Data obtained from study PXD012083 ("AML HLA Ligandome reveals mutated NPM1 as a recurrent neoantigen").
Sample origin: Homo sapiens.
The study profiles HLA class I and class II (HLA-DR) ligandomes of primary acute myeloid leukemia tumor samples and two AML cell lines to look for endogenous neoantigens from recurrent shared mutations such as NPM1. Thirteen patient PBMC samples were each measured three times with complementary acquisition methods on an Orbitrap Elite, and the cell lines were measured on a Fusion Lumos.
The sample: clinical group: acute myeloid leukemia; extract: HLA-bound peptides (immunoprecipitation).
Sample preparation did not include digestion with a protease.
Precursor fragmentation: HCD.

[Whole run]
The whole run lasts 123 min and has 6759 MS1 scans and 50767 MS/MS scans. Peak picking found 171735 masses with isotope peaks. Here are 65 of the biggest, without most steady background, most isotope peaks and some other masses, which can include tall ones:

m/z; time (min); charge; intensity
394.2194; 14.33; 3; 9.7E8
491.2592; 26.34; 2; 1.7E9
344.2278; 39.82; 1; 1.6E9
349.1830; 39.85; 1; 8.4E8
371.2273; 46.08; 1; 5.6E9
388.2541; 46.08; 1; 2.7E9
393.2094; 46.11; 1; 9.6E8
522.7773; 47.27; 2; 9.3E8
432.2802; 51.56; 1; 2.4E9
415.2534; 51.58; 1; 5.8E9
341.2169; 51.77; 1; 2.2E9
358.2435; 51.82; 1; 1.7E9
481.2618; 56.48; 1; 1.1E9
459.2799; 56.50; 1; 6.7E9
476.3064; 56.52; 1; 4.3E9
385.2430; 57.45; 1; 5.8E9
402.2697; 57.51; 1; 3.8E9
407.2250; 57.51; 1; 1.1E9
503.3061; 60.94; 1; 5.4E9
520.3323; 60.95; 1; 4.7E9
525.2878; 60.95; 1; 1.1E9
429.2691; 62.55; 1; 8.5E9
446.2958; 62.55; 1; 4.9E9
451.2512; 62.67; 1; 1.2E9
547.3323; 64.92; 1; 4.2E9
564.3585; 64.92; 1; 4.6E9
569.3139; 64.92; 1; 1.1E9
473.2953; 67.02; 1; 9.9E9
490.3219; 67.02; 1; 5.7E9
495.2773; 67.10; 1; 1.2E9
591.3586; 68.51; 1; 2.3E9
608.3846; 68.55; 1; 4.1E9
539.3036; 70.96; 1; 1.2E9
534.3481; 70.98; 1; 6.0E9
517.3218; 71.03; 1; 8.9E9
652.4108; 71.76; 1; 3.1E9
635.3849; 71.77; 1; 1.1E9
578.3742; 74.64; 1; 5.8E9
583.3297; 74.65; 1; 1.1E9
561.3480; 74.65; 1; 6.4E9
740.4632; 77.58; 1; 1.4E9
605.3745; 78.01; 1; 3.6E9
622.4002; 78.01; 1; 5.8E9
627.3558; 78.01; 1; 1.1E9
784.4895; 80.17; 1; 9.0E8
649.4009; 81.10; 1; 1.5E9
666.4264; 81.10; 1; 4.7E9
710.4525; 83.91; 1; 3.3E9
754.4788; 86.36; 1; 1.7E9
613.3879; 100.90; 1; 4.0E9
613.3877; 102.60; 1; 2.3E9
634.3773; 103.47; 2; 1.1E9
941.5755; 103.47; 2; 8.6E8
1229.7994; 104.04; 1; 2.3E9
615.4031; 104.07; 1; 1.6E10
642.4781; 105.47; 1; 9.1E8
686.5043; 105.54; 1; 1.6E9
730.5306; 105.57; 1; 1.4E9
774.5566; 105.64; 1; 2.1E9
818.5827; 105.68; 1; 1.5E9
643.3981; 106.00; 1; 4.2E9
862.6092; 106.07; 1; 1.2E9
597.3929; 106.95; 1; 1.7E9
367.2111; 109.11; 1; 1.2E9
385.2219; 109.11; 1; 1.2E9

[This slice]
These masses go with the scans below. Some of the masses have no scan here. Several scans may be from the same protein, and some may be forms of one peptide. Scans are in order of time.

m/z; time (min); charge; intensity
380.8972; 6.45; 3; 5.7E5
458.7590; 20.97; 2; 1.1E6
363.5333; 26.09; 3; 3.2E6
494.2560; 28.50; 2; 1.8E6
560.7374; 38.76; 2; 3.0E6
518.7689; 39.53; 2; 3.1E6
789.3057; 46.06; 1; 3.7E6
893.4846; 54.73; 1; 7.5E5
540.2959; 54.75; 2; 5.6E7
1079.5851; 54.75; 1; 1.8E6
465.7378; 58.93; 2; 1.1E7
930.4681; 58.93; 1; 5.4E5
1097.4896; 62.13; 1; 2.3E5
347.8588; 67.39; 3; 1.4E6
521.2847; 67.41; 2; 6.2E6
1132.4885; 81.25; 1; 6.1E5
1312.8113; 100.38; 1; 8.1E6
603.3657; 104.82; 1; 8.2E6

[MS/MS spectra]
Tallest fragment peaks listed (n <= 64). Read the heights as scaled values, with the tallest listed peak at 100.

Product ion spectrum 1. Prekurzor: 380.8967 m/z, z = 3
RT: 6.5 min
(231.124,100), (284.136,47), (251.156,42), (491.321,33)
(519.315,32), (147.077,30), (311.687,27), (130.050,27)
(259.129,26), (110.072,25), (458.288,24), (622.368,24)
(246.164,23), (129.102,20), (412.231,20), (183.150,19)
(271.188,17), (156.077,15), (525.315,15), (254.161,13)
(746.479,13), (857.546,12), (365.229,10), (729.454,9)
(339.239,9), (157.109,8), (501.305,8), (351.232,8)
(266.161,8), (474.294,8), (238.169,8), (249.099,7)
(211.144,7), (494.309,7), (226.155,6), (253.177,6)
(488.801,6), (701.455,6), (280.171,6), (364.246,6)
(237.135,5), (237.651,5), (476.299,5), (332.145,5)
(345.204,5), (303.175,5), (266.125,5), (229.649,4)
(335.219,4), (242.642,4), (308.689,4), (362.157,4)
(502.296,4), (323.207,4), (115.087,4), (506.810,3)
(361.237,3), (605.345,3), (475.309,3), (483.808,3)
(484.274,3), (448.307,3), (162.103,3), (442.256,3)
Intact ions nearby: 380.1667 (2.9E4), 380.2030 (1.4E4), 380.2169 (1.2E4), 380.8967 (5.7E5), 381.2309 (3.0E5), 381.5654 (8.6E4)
Peak labels:
284.136,y2
251.156,b4-H2O++
491.321,a4
519.315,b4
147.077,y1
311.687,y5++
130.050,y1-NH3
110.072,Imm-H
622.368,y5
412.231,y3
183.150,int PI-CO
525.315,y4
254.161,b2
857.546,b7
365.229,b6++
729.454,b6
339.239,int PIK
501.305,b4-H2O
266.161,int KH
238.169,int KH-CO
211.144,int PI
226.155,int PK
488.801,b8-H2O++
701.455,a6
364.246,b3-H2O
237.135,b2-NH3
476.299,int KHPI
303.175,y5-NH3++
266.125,y2-H2O
308.689,b5++
605.345,y5-NH3
484.274,y8-NH3++
Best candidate: RPKHPIKHQ
How sure: 99%
Source protein: Alpha-S1-casein (CSN1S1, P02662, Bos taurus), a common contaminant

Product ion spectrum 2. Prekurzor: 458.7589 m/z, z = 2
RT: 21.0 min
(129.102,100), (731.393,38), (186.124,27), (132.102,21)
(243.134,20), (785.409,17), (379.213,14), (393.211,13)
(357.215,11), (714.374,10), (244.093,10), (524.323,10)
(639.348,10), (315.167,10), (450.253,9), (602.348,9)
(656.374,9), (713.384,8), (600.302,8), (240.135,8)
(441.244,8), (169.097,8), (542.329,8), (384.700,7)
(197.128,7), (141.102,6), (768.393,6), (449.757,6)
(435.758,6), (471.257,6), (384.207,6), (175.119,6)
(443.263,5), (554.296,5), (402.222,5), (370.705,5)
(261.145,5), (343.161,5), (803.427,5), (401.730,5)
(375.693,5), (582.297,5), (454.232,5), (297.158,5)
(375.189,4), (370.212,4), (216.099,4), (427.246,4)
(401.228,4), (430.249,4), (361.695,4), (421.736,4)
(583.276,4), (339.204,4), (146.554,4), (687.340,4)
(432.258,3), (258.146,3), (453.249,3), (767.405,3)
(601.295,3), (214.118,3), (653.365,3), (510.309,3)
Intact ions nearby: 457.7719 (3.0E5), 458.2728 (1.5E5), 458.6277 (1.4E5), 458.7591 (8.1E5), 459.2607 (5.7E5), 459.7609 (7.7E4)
Peak labels:
731.393,y6
186.124,b2
132.102,y1
243.134,y2-H2O
785.409,b7
393.211,b7++
357.215,int EKV
714.374,y6-NH3
244.093,int NE
524.323,b5-H2O
639.348,b6-NH3
315.167,b3
602.348,y5
656.374,b6
713.384,y6-H2O
240.135,int KE-H2O
169.097,b2-NH3
542.329,b5
384.700,b7-NH3++
768.393,b7-NH3
449.757,precursor-H2O++
471.257,int EKVN
384.207,b7-H2O++
443.263,b4
261.145,y2
343.161,int VNE
297.158,b3-H2O
375.189,y3
216.099,int NE-CO
430.249,y7++
421.736,y7-NH3++
339.204,int EKV-H2O
258.146,int KE
767.405,b7-H2O
214.118,int VN
Best candidate: GKEKVNEL
How sure: 95%
Source protein: Alpha-S1-casein (CSN1S1, P02662, Bos taurus), a common contaminant

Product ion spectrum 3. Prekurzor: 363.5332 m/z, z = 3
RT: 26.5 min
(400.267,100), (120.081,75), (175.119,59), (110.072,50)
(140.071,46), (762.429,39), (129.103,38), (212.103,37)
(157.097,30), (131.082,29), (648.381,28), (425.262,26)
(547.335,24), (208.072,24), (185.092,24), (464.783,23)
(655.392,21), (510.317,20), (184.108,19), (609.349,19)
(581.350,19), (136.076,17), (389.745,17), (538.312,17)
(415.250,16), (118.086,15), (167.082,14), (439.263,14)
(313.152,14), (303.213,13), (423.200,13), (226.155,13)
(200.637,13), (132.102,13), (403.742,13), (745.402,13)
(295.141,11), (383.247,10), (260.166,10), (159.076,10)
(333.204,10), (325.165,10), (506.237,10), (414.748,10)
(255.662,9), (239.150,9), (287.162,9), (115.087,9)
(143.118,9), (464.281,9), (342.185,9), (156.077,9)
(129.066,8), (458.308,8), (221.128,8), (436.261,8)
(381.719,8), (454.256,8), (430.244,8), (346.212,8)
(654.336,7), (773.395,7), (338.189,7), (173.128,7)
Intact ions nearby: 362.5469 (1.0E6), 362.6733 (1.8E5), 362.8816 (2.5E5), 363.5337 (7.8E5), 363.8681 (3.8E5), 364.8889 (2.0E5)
Peak labels:
400.267,y3
120.081,Imm-F
175.119,y1
762.429,y6
212.103,b2-H2O
648.381,y5
547.335,y4
313.152,int TPN
303.213,y2
423.200,b4-H2O
200.637,y3++
745.402,y6-NH3
295.141,int TPN-H2O
287.162,y7+++
381.719,y6++
430.244,y7++
Best candidate: QTPNTFPKR
How sure: 99%
Source protein: Nucleolar and coiled-body phosphoprotein 1 (NOLC1, Q14978)

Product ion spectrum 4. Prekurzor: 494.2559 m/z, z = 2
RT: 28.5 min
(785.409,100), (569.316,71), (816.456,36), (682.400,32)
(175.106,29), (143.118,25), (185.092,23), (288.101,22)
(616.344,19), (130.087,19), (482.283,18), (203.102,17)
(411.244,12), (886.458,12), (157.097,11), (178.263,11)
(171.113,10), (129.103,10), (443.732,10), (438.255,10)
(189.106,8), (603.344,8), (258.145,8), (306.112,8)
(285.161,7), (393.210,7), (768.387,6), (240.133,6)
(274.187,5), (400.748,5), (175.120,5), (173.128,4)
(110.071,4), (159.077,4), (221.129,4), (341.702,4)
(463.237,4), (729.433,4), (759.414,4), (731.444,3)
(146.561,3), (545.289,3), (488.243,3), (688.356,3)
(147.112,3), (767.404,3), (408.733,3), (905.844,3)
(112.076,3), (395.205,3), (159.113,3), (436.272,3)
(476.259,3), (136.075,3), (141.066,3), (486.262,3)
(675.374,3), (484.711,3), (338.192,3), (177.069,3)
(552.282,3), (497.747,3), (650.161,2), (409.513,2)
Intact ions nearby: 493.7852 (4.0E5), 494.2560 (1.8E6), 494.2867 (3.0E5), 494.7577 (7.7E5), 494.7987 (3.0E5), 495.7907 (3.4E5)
Peak labels:
785.409,y7
569.316,y5
682.400,y6
175.106,a2
185.092,b2-H2O
288.101,b3-H2O
482.283,y4
203.102,b2
411.244,y3
886.458,y8
443.732,y8++
306.112,b3
285.161,y5++
393.210,y7++
768.387,y7-NH3
274.187,y2
175.120,y1
110.071,Imm-H
159.077,int SA
341.702,y6++
767.404,y7-H2O
395.205,int SAHV
141.066,int SA-H2O
Best candidate: TTCISAHVR
How sure: 99%
Source protein: NADH dehydrogenase [ubiquinone] 1 alpha subcomplex subunit 11 (NDUFA11, Q86Y39)

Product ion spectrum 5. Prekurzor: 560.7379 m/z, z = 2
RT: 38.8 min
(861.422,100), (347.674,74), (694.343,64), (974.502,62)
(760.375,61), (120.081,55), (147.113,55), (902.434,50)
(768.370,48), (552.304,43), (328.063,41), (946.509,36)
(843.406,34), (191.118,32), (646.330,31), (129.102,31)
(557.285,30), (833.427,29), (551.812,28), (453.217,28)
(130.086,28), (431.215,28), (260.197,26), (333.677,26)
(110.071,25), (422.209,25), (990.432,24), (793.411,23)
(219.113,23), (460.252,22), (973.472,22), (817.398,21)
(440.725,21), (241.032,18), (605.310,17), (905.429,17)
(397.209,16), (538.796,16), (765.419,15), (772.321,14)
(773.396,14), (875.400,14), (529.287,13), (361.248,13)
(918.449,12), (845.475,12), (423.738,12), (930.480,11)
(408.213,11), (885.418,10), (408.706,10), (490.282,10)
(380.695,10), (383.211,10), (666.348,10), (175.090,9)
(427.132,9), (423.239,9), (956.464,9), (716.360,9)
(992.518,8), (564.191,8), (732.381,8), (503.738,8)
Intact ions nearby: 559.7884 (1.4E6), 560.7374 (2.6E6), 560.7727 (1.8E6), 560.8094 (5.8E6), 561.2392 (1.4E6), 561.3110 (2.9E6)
Peak labels: no ion series assigned
Best candidate: none found

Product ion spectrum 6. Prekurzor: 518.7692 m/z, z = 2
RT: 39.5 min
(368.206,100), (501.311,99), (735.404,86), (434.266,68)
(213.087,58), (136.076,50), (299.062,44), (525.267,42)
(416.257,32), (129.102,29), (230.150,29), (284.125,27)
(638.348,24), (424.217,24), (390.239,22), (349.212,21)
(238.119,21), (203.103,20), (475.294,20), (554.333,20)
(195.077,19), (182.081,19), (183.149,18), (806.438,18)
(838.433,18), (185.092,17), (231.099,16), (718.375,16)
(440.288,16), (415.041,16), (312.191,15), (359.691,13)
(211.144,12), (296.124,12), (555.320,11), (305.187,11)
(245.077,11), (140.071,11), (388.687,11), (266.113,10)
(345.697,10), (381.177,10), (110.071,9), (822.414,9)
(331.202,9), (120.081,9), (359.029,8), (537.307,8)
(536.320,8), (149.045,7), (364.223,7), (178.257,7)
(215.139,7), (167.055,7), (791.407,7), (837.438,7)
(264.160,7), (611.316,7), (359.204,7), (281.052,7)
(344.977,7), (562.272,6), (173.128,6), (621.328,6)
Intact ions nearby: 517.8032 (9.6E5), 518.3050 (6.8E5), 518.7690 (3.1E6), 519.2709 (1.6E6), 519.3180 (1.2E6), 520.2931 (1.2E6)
Peak labels:
368.206,y6++
735.404,y6
213.087,b2-H2O
136.076,Imm-Y
525.267,y4
230.150,int TK
284.125,b3-H2O
638.348,y5
424.217,y3
203.103,a2
554.333,int PLTKN
182.081,y1
183.149,int PL-CO
806.438,y7
838.433,b8-NH3
231.099,b2
718.375,y6-NH3
440.288,int PLTK
312.191,int PLT
359.691,y6-NH3++
211.144,int PL
296.124,y2
381.177,b4-H2O
215.139,int LT
837.438,b8-H2O
359.204,y6-H2O++
621.328,y5-NH3
Best candidate: ETAPLTKNY
How sure: 99%
Source protein: Rho guanine nucleotide exchange factor 6 (ARHGEF6, Q15052)

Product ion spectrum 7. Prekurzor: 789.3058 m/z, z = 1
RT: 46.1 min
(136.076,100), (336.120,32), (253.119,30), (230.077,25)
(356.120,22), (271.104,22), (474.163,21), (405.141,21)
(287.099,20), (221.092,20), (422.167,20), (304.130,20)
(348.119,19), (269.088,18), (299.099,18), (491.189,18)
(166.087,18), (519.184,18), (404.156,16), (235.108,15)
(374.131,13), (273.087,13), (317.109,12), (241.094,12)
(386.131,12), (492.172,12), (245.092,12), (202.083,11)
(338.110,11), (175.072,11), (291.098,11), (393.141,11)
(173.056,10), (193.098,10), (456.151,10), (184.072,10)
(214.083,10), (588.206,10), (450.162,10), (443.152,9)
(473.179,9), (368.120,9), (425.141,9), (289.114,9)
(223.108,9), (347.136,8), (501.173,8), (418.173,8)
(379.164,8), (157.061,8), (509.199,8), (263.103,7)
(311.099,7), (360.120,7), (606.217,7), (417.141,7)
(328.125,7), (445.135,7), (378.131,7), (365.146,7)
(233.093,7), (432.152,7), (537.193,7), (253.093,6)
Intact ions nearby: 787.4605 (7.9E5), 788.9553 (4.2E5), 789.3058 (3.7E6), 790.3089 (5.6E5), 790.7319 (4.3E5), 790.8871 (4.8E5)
Peak labels:
136.076,Imm-Y
336.120,b3
253.119,y2
230.077,int GDG
287.099,int GDGG
221.092,b2
422.167,a5
166.087,y1
519.184,b6-H2O
235.108,y2-H2O
317.109,int DGGS
202.083,int GGS
393.141,b4
193.098,a2
184.072,int GGS-H2O
450.162,b5
289.114,int GGSS
379.164,y4-H2O
509.199,a6
606.217,b7-H2O
365.146,a4
432.152,b5-H2O
537.193,b6
Best candidate: YGDGGSSF
How sure: 98%
Source protein: Heterogeneous nuclear ribonucleoprotein H2 (HNRNPH2, P55795)

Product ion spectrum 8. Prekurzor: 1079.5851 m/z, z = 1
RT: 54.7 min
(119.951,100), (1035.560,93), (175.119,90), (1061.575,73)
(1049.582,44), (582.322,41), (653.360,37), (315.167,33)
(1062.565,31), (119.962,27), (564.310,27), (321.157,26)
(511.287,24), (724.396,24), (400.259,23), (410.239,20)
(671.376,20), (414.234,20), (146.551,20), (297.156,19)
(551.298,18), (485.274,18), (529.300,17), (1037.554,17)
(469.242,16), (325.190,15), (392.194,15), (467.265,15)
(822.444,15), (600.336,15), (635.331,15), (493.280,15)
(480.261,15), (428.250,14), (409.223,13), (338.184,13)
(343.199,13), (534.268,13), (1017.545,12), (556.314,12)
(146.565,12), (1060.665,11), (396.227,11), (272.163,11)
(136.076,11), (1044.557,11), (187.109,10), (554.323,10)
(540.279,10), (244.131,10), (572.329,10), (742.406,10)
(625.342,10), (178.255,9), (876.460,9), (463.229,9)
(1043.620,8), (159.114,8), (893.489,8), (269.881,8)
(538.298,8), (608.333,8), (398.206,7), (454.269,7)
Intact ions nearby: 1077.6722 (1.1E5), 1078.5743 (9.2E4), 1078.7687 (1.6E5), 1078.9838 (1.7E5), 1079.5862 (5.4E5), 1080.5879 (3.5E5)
Peak labels:
175.119,y1
1061.575,precursor-H2O
582.322,b7-H2O
653.360,b8-H2O
315.167,b4
1062.565,precursor-NH3
511.287,b6-H2O
724.396,b9-H2O
400.259,a5
410.239,b5-H2O
671.376,b8
551.298,y5
529.300,b6
822.444,y8
600.336,b7
480.261,y4
428.250,b5
409.223,y3
338.184,y2
343.199,int AGLT
534.268,y5-NH3
272.163,int GLT
136.076,Imm-Y
187.109,b2
244.131,int TAA
742.406,b9
876.460,y9-NH3
159.114,a2
893.489,y9
Best candidate: SVAGLTAAAYR
How sure: 99%
Source protein: NADH dehydrogenase [ubiquinone] 1 alpha subcomplex subunit 11 (NDUFA11, Q86Y39)

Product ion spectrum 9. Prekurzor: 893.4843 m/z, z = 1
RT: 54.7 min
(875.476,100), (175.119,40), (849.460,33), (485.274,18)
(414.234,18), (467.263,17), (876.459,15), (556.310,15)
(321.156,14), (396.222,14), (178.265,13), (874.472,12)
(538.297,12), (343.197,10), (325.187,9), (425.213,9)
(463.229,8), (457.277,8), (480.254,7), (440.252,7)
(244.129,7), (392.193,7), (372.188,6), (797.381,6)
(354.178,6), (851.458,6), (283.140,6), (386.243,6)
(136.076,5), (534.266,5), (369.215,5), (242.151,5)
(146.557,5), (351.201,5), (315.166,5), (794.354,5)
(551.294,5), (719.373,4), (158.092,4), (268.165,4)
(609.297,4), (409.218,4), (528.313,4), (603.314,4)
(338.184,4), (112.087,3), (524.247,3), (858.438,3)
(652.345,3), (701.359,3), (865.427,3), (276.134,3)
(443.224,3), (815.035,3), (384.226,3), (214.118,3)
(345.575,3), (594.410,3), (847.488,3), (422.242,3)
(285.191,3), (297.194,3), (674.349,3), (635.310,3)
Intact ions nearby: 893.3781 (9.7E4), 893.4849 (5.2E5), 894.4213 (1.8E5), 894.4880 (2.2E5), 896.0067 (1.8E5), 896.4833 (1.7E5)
Compared with scan 8, the neutral mass is about 186.10 Da lighter. Shared peaks include scan 8's y1, y2, y3, y4 and y5. Shifted by that mass: scan 8's b5 to 242.151 (b3 here), b6 to 343.197 (b4 here), b7 to 414.234 (b5 here), b8 to 485.274 (b6 here), b9 to 556.310 (b7 here).
Peak labels:
875.476,precursor-H2O
175.119,y1
485.274,b6
414.234,b5
467.263,b6-H2O
876.459,precursor-NH3
556.310,b7
396.222,b5-H2O
538.297,b7-H2O
343.197,b4
325.187,b4-H2O
463.229,y4-NH3
457.277,a6
480.254,y4
244.129,int TAA
386.243,a5
136.076,Imm-Y
534.266,y5-NH3
242.151,b3
315.166,int TAAA
551.294,y5
719.373,b8
409.218,y3
528.313,a7
338.184,y2
112.087,Imm-R-NH3
652.345,y6
701.359,b8-H2O
214.118,int AAA
635.310,y6-NH3
Best candidate: AGLTAAAYR
How sure: 99%
Source protein: NADH dehydrogenase [ubiquinone] 1 alpha subcomplex subunit 11 (NDUFA11, Q86Y39)

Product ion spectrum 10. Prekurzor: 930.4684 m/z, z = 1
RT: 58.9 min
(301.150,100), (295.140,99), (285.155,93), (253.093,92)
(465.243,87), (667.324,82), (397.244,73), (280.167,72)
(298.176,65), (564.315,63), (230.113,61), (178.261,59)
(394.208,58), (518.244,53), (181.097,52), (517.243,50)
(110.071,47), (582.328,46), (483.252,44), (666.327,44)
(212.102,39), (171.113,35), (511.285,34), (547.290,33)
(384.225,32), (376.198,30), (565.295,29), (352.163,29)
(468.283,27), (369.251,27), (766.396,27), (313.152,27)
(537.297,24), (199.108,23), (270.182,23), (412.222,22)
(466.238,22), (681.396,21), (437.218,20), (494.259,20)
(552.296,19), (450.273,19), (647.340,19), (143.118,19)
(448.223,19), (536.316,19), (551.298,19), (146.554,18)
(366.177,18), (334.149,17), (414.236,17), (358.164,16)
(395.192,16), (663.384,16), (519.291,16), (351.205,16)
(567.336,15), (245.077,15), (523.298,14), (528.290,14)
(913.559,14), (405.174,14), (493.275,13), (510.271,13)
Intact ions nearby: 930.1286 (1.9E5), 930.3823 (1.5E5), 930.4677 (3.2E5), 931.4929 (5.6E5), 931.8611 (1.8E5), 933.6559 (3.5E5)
Peak labels:
301.150,b3
230.113,b2
517.243,y4
110.071,Imm-H
666.327,b6
551.298,b5
414.236,b4
523.298,a5
Best candidate: TQAIHDVF
How sure: 90%
Source protein: Actin-histidine N-methyltransferase (SETD3, Q86TU7)

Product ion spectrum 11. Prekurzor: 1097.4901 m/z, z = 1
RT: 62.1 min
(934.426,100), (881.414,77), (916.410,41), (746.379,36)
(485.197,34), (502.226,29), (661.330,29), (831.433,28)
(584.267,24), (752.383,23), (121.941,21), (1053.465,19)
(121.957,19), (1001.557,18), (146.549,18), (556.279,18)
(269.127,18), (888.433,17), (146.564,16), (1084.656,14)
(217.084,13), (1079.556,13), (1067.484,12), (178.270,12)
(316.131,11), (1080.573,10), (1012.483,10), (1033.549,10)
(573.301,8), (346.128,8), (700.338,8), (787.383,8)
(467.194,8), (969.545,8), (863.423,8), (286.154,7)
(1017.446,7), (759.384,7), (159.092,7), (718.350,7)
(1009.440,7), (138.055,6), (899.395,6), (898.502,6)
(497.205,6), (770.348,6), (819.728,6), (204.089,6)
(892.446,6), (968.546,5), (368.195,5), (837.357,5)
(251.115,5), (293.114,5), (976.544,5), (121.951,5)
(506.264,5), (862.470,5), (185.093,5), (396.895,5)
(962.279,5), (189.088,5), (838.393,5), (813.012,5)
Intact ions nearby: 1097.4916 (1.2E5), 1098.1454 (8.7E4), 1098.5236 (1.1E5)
Peak labels:
881.414,y6
916.410,b7
485.197,b4-NH3
502.226,b4
584.267,b5-NH3
752.383,y5
888.433,a7
217.084,b2
346.128,b3
787.383,b6
863.423,y6-H2O
759.384,a6
159.092,Imm-W
899.395,b7-NH3
497.205,y3
770.348,b6-NH3
293.114,y2-H2O
189.088,a2
Best candidate: SEERVWEY
How sure: 99%
Source protein: Vacuolar protein sorting-associated protein 18 homolog (VPS18, Q9P253)

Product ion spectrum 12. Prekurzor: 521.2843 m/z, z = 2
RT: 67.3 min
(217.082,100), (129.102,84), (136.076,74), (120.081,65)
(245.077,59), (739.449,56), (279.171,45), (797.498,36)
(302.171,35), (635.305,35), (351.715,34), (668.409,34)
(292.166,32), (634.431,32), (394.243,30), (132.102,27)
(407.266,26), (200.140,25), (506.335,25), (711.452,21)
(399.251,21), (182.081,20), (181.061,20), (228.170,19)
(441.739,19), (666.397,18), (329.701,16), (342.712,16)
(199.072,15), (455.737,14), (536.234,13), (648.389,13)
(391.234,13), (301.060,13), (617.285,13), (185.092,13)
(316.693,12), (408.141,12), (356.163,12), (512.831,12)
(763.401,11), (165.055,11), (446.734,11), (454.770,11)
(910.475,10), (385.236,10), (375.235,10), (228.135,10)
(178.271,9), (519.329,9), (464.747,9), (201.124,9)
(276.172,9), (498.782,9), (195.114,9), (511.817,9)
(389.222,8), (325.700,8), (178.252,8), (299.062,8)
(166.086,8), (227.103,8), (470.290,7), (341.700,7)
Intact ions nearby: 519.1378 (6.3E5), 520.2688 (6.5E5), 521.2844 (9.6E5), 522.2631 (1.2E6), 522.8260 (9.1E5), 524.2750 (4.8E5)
Peak labels:
217.082,a2
136.076,Imm-Y
120.081,Imm-F
245.077,b2
279.171,y2
797.498,y6
635.305,b5
292.166,int YK
634.431,y5
132.102,y1
407.266,y3
506.335,y4
399.251,y6++
228.170,int KV
455.737,b7++
536.234,b4
391.234,int YKV
408.141,b3
763.401,b6
446.734,b7-H2O++
454.770,y7-H2O++
910.475,b7
519.329,int YKVK
276.172,int KF
Best candidate: DEYKVKFL
How sure: 99%
Source protein: 45 kDa calcium-binding protein (SDF4, Q9BRK5)

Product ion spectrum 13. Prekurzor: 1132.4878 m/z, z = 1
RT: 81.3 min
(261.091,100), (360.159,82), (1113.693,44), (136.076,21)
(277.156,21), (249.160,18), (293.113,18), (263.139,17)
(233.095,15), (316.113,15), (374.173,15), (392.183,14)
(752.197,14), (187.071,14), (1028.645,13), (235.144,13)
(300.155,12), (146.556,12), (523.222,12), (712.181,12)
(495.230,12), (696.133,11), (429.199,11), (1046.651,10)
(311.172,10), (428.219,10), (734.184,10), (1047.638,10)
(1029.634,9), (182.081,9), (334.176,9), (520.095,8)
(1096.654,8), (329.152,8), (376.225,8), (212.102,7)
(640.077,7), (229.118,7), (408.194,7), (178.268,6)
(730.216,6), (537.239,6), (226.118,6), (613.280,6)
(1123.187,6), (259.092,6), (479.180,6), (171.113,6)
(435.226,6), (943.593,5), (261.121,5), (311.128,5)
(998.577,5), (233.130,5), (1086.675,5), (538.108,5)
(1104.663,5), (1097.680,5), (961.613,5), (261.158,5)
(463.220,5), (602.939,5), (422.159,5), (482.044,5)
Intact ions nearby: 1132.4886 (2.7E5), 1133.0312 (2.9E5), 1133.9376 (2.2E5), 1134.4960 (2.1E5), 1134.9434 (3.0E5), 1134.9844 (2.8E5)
Peak labels:
261.091,b2
360.159,b3
136.076,Imm-Y
293.113,y2-H2O
233.095,a2
316.113,int GEE
374.173,int EVY-H2O
392.183,int EVY
300.155,int LGE
523.222,b4
495.230,a4
429.199,int LGEE
182.081,y1
334.176,int YLG
376.225,int VYL
479.180,y4-H2O
463.220,int YLGE
422.159,y3-H2O
Best candidate: MEVYLGEEY
How sure: 99%
Source protein: ATPase PAAT (PAAT, Q9H8K7)

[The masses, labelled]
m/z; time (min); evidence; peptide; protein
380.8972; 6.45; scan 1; RPKHPIKHQ; CSN1S1 of Bos taurus, a contaminant
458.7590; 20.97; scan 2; GKEKVNEL; CSN1S1 of Bos taurus, a contaminant
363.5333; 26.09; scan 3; QTPNTFPKR; NOLC1
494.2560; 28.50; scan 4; TTCISAHVR; NDUFA11
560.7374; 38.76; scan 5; no label; -
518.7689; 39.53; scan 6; ETAPLTKNY; ARHGEF6
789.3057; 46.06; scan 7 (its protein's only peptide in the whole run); YGDGGSSF; HNRNPH2 (rests on one peptide)
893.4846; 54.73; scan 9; AGLTAAAYR; NDUFA11
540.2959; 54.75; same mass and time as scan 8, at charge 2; SVAGLTAAAYR; NDUFA11
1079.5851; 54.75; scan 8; SVAGLTAAAYR; NDUFA11
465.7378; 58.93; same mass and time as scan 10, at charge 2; TQAIHDVF; SETD3
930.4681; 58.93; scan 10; TQAIHDVF; SETD3
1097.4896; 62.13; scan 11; SEERVWEY; VPS18
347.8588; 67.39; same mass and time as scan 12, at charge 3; DEYKVKFL; SDF4
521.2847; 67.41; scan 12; DEYKVKFL; SDF4
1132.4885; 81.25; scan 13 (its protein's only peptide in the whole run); MEVYLGEEY; PAAT (rests on one peptide)
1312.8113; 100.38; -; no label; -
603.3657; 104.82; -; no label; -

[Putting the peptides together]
- Scans 1 and 2: 2 peptides of Alpha-S1-casein (CSN1S1, P02662, Bos taurus), a common contaminant. These scans cover residues 16-24 and 48-55 of its 214 residues.
- Scans 4, 8 and 9: 3 peptides of NADH dehydrogenase [ubiquinone] 1 alpha subcomplex subunit 11 (NDUFA11, Q86Y39). These scans cover residues 30-40 and 73-81 of its 141 residues.